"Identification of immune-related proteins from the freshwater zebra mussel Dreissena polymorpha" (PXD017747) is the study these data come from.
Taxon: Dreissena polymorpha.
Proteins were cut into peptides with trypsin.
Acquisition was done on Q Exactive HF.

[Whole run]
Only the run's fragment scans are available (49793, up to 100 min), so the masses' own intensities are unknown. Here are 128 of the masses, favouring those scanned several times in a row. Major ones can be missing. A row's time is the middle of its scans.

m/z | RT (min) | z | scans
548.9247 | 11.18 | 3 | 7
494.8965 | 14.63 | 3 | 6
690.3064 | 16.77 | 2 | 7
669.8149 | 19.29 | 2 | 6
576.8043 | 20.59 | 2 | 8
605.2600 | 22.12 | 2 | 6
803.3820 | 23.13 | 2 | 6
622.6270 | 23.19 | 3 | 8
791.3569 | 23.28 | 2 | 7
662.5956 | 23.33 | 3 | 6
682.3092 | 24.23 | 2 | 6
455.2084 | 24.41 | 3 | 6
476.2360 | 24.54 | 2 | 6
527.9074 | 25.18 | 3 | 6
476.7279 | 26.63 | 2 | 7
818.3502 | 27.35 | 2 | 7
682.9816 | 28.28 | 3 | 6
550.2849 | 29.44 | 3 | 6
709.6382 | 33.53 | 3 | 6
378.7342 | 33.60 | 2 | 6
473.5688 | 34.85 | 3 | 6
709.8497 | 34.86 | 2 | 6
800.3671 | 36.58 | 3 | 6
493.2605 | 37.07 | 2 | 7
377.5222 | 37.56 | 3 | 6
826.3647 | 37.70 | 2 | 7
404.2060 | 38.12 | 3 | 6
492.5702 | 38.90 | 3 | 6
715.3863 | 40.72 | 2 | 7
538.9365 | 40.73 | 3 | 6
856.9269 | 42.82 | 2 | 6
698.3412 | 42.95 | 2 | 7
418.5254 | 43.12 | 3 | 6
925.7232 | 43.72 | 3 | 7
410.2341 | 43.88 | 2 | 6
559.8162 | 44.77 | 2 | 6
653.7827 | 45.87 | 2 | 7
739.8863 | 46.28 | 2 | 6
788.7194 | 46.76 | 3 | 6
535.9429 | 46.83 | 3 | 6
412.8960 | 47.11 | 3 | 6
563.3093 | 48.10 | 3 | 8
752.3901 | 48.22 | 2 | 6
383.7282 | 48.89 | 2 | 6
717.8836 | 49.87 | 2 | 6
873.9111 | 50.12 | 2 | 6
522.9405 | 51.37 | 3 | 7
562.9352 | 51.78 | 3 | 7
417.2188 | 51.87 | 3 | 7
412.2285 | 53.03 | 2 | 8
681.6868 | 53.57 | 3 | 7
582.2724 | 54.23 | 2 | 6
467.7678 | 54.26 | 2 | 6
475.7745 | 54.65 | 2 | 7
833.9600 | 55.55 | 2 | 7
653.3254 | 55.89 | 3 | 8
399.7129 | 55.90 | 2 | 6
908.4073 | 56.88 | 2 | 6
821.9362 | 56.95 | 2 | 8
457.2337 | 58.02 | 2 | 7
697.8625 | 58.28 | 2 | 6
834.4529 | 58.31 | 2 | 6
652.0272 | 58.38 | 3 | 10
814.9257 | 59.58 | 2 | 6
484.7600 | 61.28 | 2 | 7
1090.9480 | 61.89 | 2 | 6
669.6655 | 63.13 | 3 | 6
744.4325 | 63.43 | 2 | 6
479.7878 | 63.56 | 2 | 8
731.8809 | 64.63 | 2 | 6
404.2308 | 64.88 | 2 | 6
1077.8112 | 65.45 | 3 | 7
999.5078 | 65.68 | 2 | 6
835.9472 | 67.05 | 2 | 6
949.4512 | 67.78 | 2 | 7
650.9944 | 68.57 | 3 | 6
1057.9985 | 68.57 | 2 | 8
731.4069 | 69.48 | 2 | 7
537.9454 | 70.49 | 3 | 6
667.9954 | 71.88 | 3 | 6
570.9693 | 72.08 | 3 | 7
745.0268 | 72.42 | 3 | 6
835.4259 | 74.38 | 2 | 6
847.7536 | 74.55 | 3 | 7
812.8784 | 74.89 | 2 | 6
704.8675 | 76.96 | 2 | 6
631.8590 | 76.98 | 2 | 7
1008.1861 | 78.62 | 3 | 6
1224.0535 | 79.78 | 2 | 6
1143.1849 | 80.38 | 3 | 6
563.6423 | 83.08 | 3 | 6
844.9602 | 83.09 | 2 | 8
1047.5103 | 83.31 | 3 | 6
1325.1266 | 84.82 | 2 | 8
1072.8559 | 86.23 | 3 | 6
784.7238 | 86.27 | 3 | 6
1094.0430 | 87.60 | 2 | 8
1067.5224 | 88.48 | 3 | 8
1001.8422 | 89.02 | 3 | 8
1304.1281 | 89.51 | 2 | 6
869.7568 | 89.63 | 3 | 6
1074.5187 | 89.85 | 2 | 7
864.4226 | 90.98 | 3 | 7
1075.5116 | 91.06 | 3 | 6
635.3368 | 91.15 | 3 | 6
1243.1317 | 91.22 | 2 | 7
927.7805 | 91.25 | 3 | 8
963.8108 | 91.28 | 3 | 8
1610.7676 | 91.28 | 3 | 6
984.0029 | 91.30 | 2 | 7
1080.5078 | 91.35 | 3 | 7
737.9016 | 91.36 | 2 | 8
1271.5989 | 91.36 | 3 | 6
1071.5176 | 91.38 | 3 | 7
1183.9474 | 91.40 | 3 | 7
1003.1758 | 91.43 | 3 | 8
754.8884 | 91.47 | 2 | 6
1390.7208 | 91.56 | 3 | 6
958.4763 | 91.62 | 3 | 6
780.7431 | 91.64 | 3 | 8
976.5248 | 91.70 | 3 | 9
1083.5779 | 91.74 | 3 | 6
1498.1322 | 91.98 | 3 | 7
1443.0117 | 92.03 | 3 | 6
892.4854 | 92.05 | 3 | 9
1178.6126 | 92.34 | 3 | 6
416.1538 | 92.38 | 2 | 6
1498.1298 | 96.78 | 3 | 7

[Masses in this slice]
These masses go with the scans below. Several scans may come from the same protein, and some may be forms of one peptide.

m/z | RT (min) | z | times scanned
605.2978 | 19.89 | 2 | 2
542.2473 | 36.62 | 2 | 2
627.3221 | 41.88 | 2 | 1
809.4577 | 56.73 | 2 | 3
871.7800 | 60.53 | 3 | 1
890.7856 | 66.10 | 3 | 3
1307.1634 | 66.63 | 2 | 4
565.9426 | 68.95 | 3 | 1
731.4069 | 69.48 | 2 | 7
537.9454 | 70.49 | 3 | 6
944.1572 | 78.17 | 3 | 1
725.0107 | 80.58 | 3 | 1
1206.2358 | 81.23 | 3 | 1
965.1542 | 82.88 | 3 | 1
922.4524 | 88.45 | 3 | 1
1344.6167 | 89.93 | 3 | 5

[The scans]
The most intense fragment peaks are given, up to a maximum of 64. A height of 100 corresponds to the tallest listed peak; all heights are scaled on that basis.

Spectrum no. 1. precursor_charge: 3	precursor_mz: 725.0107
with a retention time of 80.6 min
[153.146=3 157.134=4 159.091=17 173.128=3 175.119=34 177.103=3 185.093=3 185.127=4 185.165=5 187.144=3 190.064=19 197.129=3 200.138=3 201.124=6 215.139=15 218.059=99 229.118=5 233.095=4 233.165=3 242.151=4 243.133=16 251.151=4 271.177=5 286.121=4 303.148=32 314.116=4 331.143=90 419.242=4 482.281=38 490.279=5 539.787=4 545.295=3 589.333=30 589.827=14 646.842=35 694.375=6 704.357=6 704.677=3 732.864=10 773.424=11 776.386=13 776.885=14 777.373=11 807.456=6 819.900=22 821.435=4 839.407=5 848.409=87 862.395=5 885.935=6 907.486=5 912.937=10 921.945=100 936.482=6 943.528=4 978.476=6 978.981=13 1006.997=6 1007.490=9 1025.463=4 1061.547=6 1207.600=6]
Interpreted peaks: 921.945 y(17)^2+ | 218.059 b(2) | 331.143 b(3) | 848.409 y(16)^2+ | 482.281 y(8)^2+ | 646.842 y(11)^2+ | 175.119 y(1) | 303.148 a(3) | 589.333 y(10)^2+ | 819.900 y(15)^2+ | 190.064 a(2) | 776.885 y(14)^2+ isotope | 978.981 y(18)^2+ isotope | 776.386 y(14)^2+ | 732.864 y(13)^2+ | 912.937 y(17)-H2O^2+ | 1007.490 y(19)^2+ isotope | 1006.997 y(19)^2+ | 978.476 y(18)^2+ | 807.456 y(7) | 704.357 y(12)^2+ | 694.375 y(6) | 1061.547 y(9)-NH3 | 271.177 y(2)-NH3 | 490.279 y(4) | 839.407 y(16)-H2O^2+ | 419.242 y(3) | 539.787 y(9)^2+
Putative peptide: C(cam)GIFGSSGDDVDRLGFAMLR
How sure: 0.99

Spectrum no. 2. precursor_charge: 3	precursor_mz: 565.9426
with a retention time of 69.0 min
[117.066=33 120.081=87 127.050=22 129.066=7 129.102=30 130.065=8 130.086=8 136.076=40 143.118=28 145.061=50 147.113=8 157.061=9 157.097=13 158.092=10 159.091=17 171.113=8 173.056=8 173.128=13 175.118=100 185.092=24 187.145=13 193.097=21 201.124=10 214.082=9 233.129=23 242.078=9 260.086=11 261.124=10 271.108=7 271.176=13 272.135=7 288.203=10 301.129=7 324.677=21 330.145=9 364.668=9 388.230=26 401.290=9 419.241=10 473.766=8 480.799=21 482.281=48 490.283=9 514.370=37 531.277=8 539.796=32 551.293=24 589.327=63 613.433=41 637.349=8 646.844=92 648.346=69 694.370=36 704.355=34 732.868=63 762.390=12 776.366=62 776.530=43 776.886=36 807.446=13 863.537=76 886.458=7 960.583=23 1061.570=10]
Compared with scan 1, the neutral mass is about 477.20 Da lighter. Shared peaks include that scan's y(6), y(7), y(8)^2+, y(9)^2+, y(10)^2+, y(11)^2+, y(12)^2+ and y(13)^2+.
Interpreted peaks: 175.118 y(1) | 646.844 y(11)^2+ | 120.081 immonium F | 589.327 y(10)^2+ | 732.868 y(13)^2+ | 145.061 b(2) | 482.281 y(8)^2+ | 694.370 y(6) | 704.355 y(12)^2+ | 117.066 a(2) | 539.796 y(9)^2+ | 143.118 LG-CO internal | 127.050 b(2)-H2O | 807.446 y(7) | 271.176 y(2)-NH3 | 260.086 SGD internal | 419.241 y(3) | 288.203 y(2) | 158.092 y(1)-NH3 | 214.082 b(3)-H2O | 490.283 y(4) | 242.078 SGD-H2O internal | 171.113 LG internal | 531.277 y(9)-NH3^2+ | 473.766 y(8)-NH3^2+ | 173.056 GD internal | 637.349 y(5) | 272.135 DR internal | 271.108 b(4)-H2O
Putative peptide: GSSGDDVDRLGFAMLR
How sure: 0.99

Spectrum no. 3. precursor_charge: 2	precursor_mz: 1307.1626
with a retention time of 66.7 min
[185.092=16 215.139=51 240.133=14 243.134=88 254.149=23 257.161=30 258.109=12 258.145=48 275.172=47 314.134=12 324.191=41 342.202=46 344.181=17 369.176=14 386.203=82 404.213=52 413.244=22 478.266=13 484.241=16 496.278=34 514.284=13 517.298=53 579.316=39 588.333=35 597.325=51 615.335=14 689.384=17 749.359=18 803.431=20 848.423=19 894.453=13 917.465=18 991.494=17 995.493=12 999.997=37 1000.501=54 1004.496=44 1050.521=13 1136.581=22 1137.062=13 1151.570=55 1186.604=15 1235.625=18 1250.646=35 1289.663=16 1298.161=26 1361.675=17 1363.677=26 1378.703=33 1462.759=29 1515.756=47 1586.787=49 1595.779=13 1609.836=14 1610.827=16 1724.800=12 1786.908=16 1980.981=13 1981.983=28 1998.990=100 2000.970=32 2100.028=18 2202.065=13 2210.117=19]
Interpreted peaks: 1998.990 y(18) | 243.134 b(2) | 386.203 y(3)-H2O | 1151.570 y(10) | 1000.501 y(18)^2+ isotope | 517.298 y(4) | 404.213 y(3) | 215.139 a(2) | 597.325 b(6)-H2O | 1586.787 y(14) | 258.145 y(2)-NH3 | 1515.756 y(13) | 275.172 y(2) | 342.202 b(3) | 1004.496 y(9) | 324.191 b(3)-H2O | 999.997 y(18)^2+ | 588.333 y(5) | 1250.646 y(11) | 496.278 b(5)-H2O | 1378.703 y(12) | 257.161 y(2)-H2O | 1462.759 b(14) | 1981.983 y(18)-NH3 | 1363.677 b(13) | 1298.161 precursor-H2O^2+ | 413.244 b(4) | 1136.581 y(21)^2+ | 803.431 y(7) | 2210.117 b(21) | 917.465 y(8) | 1235.625 b(12) | 2100.028 y(19) | 689.384 y(6) | 991.494 y(18)-NH3^2+ | 1361.675 y(12)-NH3 | 1786.908 y(16) | 1610.827 b(15) isotope | 484.241 PDTVA internal | 1609.836 b(15) | 615.335 b(6) | 514.284 b(5) | 1980.981 y(18)-H2O | 1050.521 y(19)^2+ | 314.134 TPD internal | 258.109 EQ internal
Putative peptide: EIVATTPDTVAHQVFSNNTAIEQK
How sure: 0.99

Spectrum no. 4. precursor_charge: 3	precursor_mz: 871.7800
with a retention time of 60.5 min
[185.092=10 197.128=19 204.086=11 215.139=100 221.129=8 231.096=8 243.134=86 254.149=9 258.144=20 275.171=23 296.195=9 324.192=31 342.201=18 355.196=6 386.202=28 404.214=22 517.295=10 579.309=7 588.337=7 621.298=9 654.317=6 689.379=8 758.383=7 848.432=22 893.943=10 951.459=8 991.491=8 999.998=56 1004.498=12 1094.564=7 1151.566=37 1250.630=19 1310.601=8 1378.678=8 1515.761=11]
The same neutral mass as scan 3, at another charge, but 6 min earlier. Shared peaks include scan 3's y(5), y(6), y(9), y(10), y(11), y(12), y(13) and y(18)^2+.
Interpreted peaks: 215.139 a(2) | 243.134 b(2) | 999.998 y(18)^2+ | 1151.566 y(10) | 324.192 b(3)-H2O | 386.202 y(3)-H2O | 275.171 y(2) | 404.214 y(3) | 258.144 y(2)-NH3 | 1250.630 y(11) | 342.201 b(3) | 1004.498 y(9) | 1515.761 y(13) | 517.295 y(4) | 893.943 y(16)^2+ | 621.298 PDTVAH internal | 1378.678 y(12) | 689.379 y(6) | 951.459 y(17)^2+ | 991.491 y(18)-NH3^2+ | 758.383 y(13)^2+ | 588.337 y(5)
Putative peptide: EIVATTPDTVAHQVFSNNTAIEQK
How sure: 0.99

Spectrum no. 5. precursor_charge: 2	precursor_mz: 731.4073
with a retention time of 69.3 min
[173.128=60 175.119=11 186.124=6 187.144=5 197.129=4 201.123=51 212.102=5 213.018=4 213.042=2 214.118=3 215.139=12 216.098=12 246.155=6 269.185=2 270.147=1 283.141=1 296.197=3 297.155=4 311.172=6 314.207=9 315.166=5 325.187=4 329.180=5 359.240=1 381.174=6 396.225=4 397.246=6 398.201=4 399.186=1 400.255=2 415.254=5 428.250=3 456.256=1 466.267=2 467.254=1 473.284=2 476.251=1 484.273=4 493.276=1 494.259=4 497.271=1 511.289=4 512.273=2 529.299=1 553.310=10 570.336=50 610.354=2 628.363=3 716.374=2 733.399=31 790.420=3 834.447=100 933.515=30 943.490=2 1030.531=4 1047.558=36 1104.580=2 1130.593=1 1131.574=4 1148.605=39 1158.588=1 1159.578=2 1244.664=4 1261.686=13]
Interpreted peaks: 834.447 y(7) | 173.128 a(2) | 201.123 b(2) | 570.336 y(5) | 1148.605 y(10) | 1047.558 y(9) | 733.399 y(6) | 933.515 y(8) | 1261.686 y(11) | 215.139 LT internal | 216.098 TN internal | 175.119 y(1) | 553.310 y(5)-NH3 | 314.207 b(3) | 397.246 b(4)-H2O | 311.172 LTN-H2O internal | 246.155 y(2) | 186.124 NV-CO internal | 315.166 TNV internal | 329.180 LTN internal | 415.254 b(4) | 187.144 LT-CO internal | 212.102 PN internal | 1131.574 y(10)-NH3 | 325.187 PNL internal | 297.155 TNV-H2O internal | 511.289 b(5)-H2O | 197.129 LT-H2O internal | 396.225 PNLA internal | 1030.531 y(9)-NH3 | 1244.664 y(11)-NH3 | 428.250 LTNV internal | 296.197 b(3)-H2O | 214.118 NV internal | 628.363 b(6) | 512.273 b(5)-NH3 | 610.354 b(6)-H2O | 716.374 y(6)-NH3 | 473.284 y(4) | 529.299 b(5) | 359.240 y(3) | 456.256 y(4)-NH3 | 1130.593 y(10)-H2O
Putative peptide: SILTNVTYPNLAR
How sure: 0.99

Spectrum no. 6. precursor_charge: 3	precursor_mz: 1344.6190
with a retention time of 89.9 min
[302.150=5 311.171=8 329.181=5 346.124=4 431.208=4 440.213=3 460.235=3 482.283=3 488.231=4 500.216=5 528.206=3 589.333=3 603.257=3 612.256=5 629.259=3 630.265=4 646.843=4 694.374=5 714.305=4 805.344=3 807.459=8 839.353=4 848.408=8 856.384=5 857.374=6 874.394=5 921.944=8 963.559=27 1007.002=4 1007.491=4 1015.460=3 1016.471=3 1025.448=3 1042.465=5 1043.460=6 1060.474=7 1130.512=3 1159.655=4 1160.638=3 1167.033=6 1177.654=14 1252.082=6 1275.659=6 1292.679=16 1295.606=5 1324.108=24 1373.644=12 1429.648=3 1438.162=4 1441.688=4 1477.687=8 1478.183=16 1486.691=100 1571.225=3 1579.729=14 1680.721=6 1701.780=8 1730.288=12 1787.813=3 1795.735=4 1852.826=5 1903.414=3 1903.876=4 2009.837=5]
Relative to scan 1, the neutral mass is about 1858.82 Da heavier. Recurring here: scan 1's y(6), y(7), y(8)^2+, y(10)^2+, y(11)^2+, y(16)^2+, y(17)^2+ and y(19)^2+.
Interpreted peaks: 1486.691 y(28)^2+ | 963.559 y(8) | 1324.108 y(25)^2+ | 1478.183 y(28)-NH3^2+ | 1292.679 y(11) | 1579.729 y(29)^2+ | 1177.654 y(10) | 1373.644 y(26)^2+ | 1730.288 y(32)^2+ | 1701.780 y(31)^2+ | 311.171 b(3)-H2O | 921.944 y(17)^2+ | 1477.687 y(28)-H2O^2+ | 807.459 y(7) | 848.408 y(16)^2+ | 1060.474 b(9) | 1252.082 y(23)^2+ | 1043.460 b(9)-H2O isotope | 857.374 b(8)-NH3 | 1167.033 y(21)^2+ | 1275.659 y(11)-NH3 | 874.394 b(8) | 329.181 b(3) | 1042.465 b(9)-H2O | 856.384 b(8)-H2O | 1295.606 y(24)^2+ | 302.150 GPF internal | 694.374 y(6) | 612.256 b(6)-H2O | 1438.162 y(27)^2+ | 346.124 TED internal | 488.231 GPFW internal | 646.843 y(11)^2+ | 431.208 PFW internal | 1007.002 y(19)^2+ | 482.283 y(8)^2+ | 1571.225 y(29)-NH3^2+ | 1787.813 y(33)^2+ | 589.333 y(10)^2+ | 440.213 b(4)-H2O | 1160.638 y(10)-NH3 | 1429.648 y(27)-NH3^2+
Putative peptide: NLTEDGPFWPEVGSGIC(cam)C(cam)GIFGSSGDDVDRLGFAMLR
How sure: 0.99

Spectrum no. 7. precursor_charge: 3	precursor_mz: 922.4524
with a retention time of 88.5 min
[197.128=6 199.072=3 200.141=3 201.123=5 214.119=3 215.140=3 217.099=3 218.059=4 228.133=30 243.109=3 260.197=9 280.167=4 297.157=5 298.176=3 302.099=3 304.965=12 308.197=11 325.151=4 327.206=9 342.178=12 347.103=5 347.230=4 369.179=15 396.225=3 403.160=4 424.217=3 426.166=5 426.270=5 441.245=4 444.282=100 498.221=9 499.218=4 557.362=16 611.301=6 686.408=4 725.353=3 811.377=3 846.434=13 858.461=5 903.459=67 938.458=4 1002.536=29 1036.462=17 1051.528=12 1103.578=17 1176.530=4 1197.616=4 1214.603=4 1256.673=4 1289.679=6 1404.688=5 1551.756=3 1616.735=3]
Interpreted peaks: 444.282 y(4) | 903.459 y(8) | 228.133 b(3) | 1002.536 y(9) | 1103.578 y(10) | 557.362 y(5) | 369.179 PVGD internal | 846.434 y(7) | 1051.528 b(11) | 498.221 PVGDE internal | 260.197 y(2) | 327.206 b(4) | 611.301 PVGDEI internal | 197.128 PV internal | 1289.679 y(11) | 347.103 GC(cam)E internal | 201.123 TV internal | 426.270 y(4)-H2O | 426.166 YFD internal | 1404.688 y(12) | 1214.603 b(12) | 280.167 LPS-H2O internal | 686.408 y(6) | 441.245 b(5) | 938.458 b(10) | 218.059 GC(cam) internal | 403.160 DWT internal | 347.230 y(3) | 1551.756 y(13) | 298.176 LPS internal | 424.217 b(5)-NH3 | 302.099 GDE internal | 214.119 VN internal | 200.141 a(3)
Putative peptide: GAVVNPVGDEIYFDWTVGC(cam)ELPSLK
How sure: 0.99

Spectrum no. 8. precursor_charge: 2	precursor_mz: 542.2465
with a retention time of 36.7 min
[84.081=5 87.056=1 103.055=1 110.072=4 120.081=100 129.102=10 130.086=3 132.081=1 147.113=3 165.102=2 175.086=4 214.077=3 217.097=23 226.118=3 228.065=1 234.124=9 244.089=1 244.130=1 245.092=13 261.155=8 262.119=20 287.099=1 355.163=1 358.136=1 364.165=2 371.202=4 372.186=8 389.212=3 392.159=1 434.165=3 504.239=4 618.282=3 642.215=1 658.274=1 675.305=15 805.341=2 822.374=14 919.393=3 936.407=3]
Interpreted peaks: 120.081 immonium F | 262.119 b(2) | 675.305 y(6) | 822.374 y(7) | 245.092 b(2)-NH3 | 129.102 y(1)-H2O | 234.124 a(2) | 261.155 y(2) | 372.186 y(3)-NH3 | 84.081 immonium K-NH3 | 504.239 y(4) | 371.202 y(3)-H2O | 618.282 y(5) | 919.393 y(8)-NH3 | 936.407 y(8) | 389.212 y(3) | 434.165 FGND internal | 147.113 y(1) | 130.086 y(1)-NH3 | 358.136 NDQ internal | 87.056 immonium N | 658.274 y(6)-NH3 | 244.130 y(2)-NH3 | 287.099 GND internal | 392.159 b(3)-NH3
Putative peptide: FNFGNDQNK
How sure: 0.75

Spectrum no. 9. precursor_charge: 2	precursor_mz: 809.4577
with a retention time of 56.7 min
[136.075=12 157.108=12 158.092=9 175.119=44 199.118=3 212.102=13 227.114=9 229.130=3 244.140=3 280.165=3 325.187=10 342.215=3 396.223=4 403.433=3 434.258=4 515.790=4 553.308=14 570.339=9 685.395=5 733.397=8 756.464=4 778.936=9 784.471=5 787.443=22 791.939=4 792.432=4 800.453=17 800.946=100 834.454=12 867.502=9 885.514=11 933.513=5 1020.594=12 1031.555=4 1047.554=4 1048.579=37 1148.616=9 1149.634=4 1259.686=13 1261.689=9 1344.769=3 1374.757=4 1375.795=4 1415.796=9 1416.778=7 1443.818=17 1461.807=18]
Relative to scan 5, this peptide measures about 156.10 Da heavier. Recurring here: that scan's y(1), y(5), y(6), y(7), y(8), y(9), y(10) and y(11). Shifted by that mass: that scan's b(5) to 685.395 (b(6) here), b(6) to 784.471 (b(7) here).
Interpreted peaks: 800.946 precursor-NH3^2+ | 175.119 y(1) | 1048.579 b(9) | 1461.807 y(13) | 800.453 precursor-H2O^2+ | 1443.818 b(13) | 553.308 y(5)-NH3 | 1259.686 b(11) | 212.102 PN internal | 136.075 immonium Y | 157.108 y(1)-H2O | 834.454 y(7) | 885.514 b(8) | 325.187 PNL internal | 1261.689 y(11) | 158.092 y(1)-NH3 | 1415.796 a(13) | 227.114 b(2)-NH3 | 570.339 y(5) | 1148.616 y(10) | 867.502 b(8)-H2O | 733.397 y(6) | 685.395 b(6) | 784.471 b(7) | 933.513 y(8) | 1374.757 y(12) | 396.223 PNLA internal | 1031.555 b(9)-NH3 | 1047.554 y(9) | 434.258 b(8)-H2O^2+ | 515.790 b(9)-H2O^2+ | 342.215 y(3)-NH3 | 229.130 y(2)-NH3 | 244.140 b(2)
Putative peptide: RSILTNVTYPNLAR
How sure: 0.99

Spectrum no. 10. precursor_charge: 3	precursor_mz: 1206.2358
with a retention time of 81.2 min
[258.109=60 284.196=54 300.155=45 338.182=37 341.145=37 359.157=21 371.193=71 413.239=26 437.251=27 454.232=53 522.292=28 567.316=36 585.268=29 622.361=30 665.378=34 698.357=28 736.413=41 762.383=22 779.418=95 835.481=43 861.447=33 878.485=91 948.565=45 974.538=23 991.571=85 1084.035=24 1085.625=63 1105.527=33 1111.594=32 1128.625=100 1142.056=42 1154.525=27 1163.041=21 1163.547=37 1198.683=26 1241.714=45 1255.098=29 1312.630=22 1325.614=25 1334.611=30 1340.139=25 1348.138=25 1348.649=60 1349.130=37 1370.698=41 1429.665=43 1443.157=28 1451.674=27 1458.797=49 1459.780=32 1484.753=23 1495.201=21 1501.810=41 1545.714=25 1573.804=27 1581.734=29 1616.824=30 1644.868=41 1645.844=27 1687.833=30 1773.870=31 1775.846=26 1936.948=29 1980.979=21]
Interpreted peaks: no ion series assigned
Putative peptide: unknown

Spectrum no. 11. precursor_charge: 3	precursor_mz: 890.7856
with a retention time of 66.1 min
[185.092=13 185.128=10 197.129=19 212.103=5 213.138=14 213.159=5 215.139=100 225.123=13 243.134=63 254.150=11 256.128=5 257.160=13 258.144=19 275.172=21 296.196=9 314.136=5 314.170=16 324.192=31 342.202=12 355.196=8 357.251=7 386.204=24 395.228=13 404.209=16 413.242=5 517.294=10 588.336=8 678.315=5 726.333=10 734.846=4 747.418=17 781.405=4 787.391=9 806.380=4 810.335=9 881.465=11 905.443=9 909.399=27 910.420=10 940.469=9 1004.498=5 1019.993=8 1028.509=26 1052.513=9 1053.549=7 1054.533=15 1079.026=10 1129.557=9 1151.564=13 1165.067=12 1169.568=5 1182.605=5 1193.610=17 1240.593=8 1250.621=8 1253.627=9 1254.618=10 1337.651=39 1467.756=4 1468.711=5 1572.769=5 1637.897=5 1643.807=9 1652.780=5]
Compared with scan 4, this peptide measures about 57.02 Da heavier. The peaks in common include scan 4's b(3), y(2), y(3), y(4), y(5), y(9), y(10) and y(11). Shifted by that mass, divided by the ion's charge: scan 4's y(13) to 1572.769, y(18)^2+ to 1028.509.
Interpreted peaks: 215.139 a(2) | 243.134 b(2) | 324.192 b(3)-H2O | 1028.509 y(18)^2+ | 386.204 y(3)-H2O | 275.172 y(2) | 258.144 y(2)-NH3 | 314.170 AIE internal | 404.209 y(3) | 225.123 b(2)-H2O | 1151.564 y(10) | 257.160 y(2)-H2O | 395.228 b(4)-H2O | 342.202 b(3) | 1165.067 y(21)^2+ | 185.128 AI internal | 1079.026 y(19)^2+ | 517.294 y(4) | 1253.627 b(23)-H2O^2+ | 1643.807 y(14) | 1129.557 y(20)^2+ | 1019.993 y(18)-NH3^2+ | 588.336 y(5) | 1250.621 y(11) | 1572.769 y(13) | 678.315 PDTVAH(cam) internal | 413.242 b(4) | 314.136 TPD internal | 1004.498 y(9) | 213.159 IV internal
Putative peptide: EIVATTPDTVAH(cam)QVFSNNTAIEQK
How sure: 0.70

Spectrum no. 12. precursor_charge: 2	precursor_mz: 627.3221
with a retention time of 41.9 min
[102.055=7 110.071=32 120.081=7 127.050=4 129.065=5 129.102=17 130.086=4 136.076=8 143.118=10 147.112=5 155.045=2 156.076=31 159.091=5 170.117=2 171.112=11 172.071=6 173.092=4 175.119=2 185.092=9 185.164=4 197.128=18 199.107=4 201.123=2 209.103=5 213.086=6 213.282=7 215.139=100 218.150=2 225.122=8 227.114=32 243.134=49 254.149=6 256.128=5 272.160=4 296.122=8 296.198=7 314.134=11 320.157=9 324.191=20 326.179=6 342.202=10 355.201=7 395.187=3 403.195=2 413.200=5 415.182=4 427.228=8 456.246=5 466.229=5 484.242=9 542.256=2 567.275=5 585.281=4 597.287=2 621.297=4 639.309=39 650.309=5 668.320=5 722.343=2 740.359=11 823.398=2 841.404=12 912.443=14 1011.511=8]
Against scan 3, this peptide measures about 1359.68 Da lighter. Recurring here: that scan's b(2) and b(3). Moved by the same mass, divided by the ion's charge: scan 3's y(13) to 156.076 (y(1) here), y(16) to 427.228 (y(4) here), y(18) to 639.309 (y(6) here), y(18)^2+ to 320.157 (y(6)^2+ here), y(19) to 740.359 (y(7) here).
Interpreted peaks: 215.139 a(2) | 243.134 b(2) | 639.309 y(6) | 227.114 y(2) | 110.071 immonium H | 156.076 y(1) | 324.191 b(3)-H2O | 912.443 y(9) | 841.404 y(8) | 740.359 y(7) | 314.134 TPD internal | 171.112 VA internal | 342.202 b(3) | 143.118 VA-CO internal | 320.157 y(6)^2+ | 484.242 PDTVA internal | 185.092 PD-CO internal | 296.122 TPD-H2O internal | 427.228 y(4) | 225.122 b(2)-H2O | 1011.511 y(10) | 102.055 a(1) | 254.149 VAT-H2O internal | 213.086 PD internal | 326.179 y(3) | 209.103 y(2)-H2O | 413.200 PDTV internal | 199.107 TP internal | 621.297 y(6)-H2O | 272.160 VAT internal | 173.092 AT internal | 415.182 TTPD internal | 823.398 y(8)-H2O | 542.256 y(5) | 201.123 TV internal | 722.343 y(7)-H2O
Putative peptide: EIVATTPDTVAH
How sure: 0.99

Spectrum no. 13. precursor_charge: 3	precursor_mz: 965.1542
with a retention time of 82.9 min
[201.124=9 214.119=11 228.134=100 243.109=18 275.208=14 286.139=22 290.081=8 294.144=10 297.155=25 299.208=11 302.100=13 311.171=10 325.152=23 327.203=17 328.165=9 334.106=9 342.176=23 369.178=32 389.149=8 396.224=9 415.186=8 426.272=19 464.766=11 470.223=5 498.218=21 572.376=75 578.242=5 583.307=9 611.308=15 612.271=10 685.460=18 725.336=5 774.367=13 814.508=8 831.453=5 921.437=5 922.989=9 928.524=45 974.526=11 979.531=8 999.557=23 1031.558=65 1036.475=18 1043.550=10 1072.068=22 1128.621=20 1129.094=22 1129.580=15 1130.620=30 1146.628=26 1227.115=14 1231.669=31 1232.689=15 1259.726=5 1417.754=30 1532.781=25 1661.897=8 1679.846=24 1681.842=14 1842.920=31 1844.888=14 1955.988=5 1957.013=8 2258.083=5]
Against scan 7, this peptide measures about 128.11 Da heavier. Recurring here: that scan's b(3) and b(4). Shifted by that mass: that scan's y(4) to 572.376 (y(5) here), y(5) to 685.460 (y(6) here), y(6) to 814.508 (y(7) here), y(7) to 974.526 (y(8) here), y(8) to 1031.558 (y(9) here).
Interpreted peaks: 228.134 b(3) | 572.376 y(5) | 1031.558 y(9) | 369.178 PVGD internal | 1842.920 y(15) | 1231.669 y(11) | 1130.620 y(10) | 1417.754 y(12) | 1532.781 y(13) | 1679.846 y(14) | 498.218 PVGDE internal | 426.272 PSLK internal | 685.460 y(6) | 327.203 b(4) | 611.308 PVGDEI internal | 1844.888 b(17)-H2O | 1227.115 y(21)^2+ | 275.208 y(2) | 302.100 GDE internal | 299.208 a(4) | 974.526 y(8) | 214.119 VN internal | 311.171 VNP internal | 201.124 TV internal | 290.081 C(cam)E internal | 814.508 y(7) | 921.437 b(10)-NH3 | 1955.988 y(16)
Putative peptide: GAVVNPVGDEIYFDWTVGC(cam)ELPSLKK
How sure: 0.99

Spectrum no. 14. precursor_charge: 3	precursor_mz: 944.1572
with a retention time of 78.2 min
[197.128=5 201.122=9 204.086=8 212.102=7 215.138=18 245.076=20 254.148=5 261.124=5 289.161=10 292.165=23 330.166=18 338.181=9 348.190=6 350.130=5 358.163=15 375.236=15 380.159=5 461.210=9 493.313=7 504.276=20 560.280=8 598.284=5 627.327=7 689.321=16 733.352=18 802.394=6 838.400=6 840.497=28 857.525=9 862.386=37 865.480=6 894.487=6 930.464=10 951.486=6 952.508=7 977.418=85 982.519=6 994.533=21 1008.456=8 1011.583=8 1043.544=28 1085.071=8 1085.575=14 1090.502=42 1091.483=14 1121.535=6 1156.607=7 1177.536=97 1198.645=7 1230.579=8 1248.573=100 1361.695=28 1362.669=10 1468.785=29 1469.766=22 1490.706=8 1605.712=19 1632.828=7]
Interpreted peaks: 1043.544 y(9) | 1361.695 b(12) | 1469.766 y(13) | 689.321 y(6) | 1085.575 b(10) | 289.161 y(2) | 930.464 y(8) | 461.210 y(4) | 560.280 y(5) | 1632.828 y(14) | 1198.645 b(11) | 802.394 y(7)
Putative peptide: VKPVDNTAPYIYPN(deam)TLLQIEVGDNR
How sure: 0.90

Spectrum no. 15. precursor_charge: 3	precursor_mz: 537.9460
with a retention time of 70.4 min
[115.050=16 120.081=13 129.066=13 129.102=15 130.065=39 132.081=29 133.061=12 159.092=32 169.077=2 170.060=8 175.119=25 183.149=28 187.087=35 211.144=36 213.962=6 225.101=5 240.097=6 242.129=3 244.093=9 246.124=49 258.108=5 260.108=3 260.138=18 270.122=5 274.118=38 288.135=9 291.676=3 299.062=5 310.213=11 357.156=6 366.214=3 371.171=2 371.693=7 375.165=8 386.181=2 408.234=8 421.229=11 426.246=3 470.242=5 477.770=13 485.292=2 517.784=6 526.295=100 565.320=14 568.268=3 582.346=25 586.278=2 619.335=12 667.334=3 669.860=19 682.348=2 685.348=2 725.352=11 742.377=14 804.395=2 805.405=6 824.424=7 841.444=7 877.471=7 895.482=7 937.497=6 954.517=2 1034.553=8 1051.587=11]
Interpreted peaks: 526.295 y(9)^2+ | 246.124 a(2) | 274.118 b(2) | 211.144 PL internal | 159.092 immonium W | 183.149 PL-CO internal | 582.346 y(5) | 175.119 y(1) | 669.860 y(11)^2+ | 260.138 WT-CO internal | 742.377 y(6) | 565.320 y(5)-NH3 | 477.770 y(8)^2+ | 619.335 y(10)^2+ | 421.229 y(7)^2+ | 310.213 PLV internal | 1051.587 y(9) | 725.352 y(6)-NH3 | 288.135 WT internal | 1034.553 y(9)-NH3 | 408.234 PPGR internal | 375.165 b(3) | 824.424 y(7)-NH3 | 841.444 y(7) | 371.693 y(6)^2+ | 357.156 b(3)-H2O | 517.784 y(9)-NH3^2+ | 937.497 y(8)-NH3 | 470.242 PLVC(cam) internal | 270.122 WT-H2O internal | 291.676 y(5)^2+ | 260.108 VC(cam) internal | 485.292 y(4)
Putative peptide: SWTWPLVC(cam)PPGRR
How sure: 0.99

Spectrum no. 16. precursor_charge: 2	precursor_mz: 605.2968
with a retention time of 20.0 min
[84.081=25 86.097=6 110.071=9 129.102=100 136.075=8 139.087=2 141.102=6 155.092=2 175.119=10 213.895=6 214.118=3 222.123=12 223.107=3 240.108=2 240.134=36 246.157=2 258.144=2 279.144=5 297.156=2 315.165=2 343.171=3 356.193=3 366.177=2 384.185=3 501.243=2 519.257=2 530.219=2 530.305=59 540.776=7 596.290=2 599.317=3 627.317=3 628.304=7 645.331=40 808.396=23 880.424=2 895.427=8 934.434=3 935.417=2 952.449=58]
Interpreted peaks: 530.305 y(5) | 952.449 y(9) | 645.331 y(6) | 240.134 b(2)-H2O | 84.081 immonium K-NH3 | 808.396 y(7) | 175.119 y(1) | 895.427 y(8) | 136.075 immonium Y | 628.304 y(6)-NH3 | 540.776 y(10)^2+ | 86.097 immonium L/I | 384.185 b(4)-H2O | 343.171 y(3)-NH3 | 934.434 y(9)-H2O | 356.193 GLNA internal | 935.417 y(9)-NH3 | 596.290 precursor-H2O^2+ | 246.157 y(2) | 258.144 b(2) | 315.165 b(3) | 297.156 b(3)-H2O
Putative peptide: EKGSYN(deam)GLNAR
How sure: 0.99

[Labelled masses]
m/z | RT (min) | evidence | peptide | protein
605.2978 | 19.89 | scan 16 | EKGSYN(deam)GLNAR | Jacalin-type lectin domain-containing protein (A0A9D4M163)
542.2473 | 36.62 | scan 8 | FNFGNDQNK (uncertain) | -
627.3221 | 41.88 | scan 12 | EIVATTPDTVAH | Jacalin-type lectin domain-containing protein (A0A9D4M163)
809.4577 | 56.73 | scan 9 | RSILTNVTYPNLAR | Jacalin-type lectin domain-containing protein (A0A9D4M163)
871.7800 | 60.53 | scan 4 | EIVATTPDTVAHQVFSNNTAIEQK | Jacalin-type lectin domain-containing protein (A0A9D4M163)
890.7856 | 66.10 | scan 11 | EIVATTPDTVAH(cam)QVFSNNTAIEQK (uncertain) | Jacalin-type lectin domain-containing protein (A0A9D4M163), if the peptide is right
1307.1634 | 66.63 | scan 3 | EIVATTPDTVAHQVFSNNTAIEQK | Jacalin-type lectin domain-containing protein (A0A9D4M163)
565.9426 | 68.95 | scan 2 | GSSGDDVDRLGFAMLR | Jacalin-type lectin domain-containing protein (A0A9D4M163)
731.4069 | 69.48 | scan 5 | SILTNVTYPNLAR | Jacalin-type lectin domain-containing protein (A0A9D4M163)
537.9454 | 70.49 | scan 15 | SWTWPLVC(cam)PPGRR | Jacalin-type lectin domain-containing protein (A0A9D4M163)
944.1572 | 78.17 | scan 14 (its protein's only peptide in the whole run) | VKPVDNTAPYIYPN(deam)TLLQIEVGDNR | FRAS1-related extracellular matrix protein N-terminal domain-containing protein (A0A9D4H6L4) (rests on one peptide)
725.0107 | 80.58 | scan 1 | C(cam)GIFGSSGDDVDRLGFAMLR | Jacalin-type lectin domain-containing protein (A0A9D4M163)
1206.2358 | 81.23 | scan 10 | unlabelled | -
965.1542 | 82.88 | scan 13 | GAVVNPVGDEIYFDWTVGC(cam)ELPSLKK | Uncharacterized protein (A0A9D4JJM3)
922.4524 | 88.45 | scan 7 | GAVVNPVGDEIYFDWTVGC(cam)ELPSLK | Uncharacterized protein (A0A9D4JJM3)
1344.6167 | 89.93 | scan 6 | NLTEDGPFWPEVGSGIC(cam)C(cam)GIFGSSGDDVDRLGFAMLR | Jacalin-type lectin domain-containing protein (A0A9D4M163)

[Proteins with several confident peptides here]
- Scans 1, 2, 3, 4, 5, 6, 9, 12, 15 and 16: 9 peptides of Jacalin-type lectin domain-containing protein (DPMN_032081, A0A9D4M163). These scans cover residues 153-189, 193-230, 294-306 and 340-350 of its 365 residues. Scan 11 may belong here too.
- Scans 7 and 13: 2 peptides of Uncharacterized protein (DPMN_141142, A0A9D4JJM3). These scans cover residues 50-75 of its 135 residues.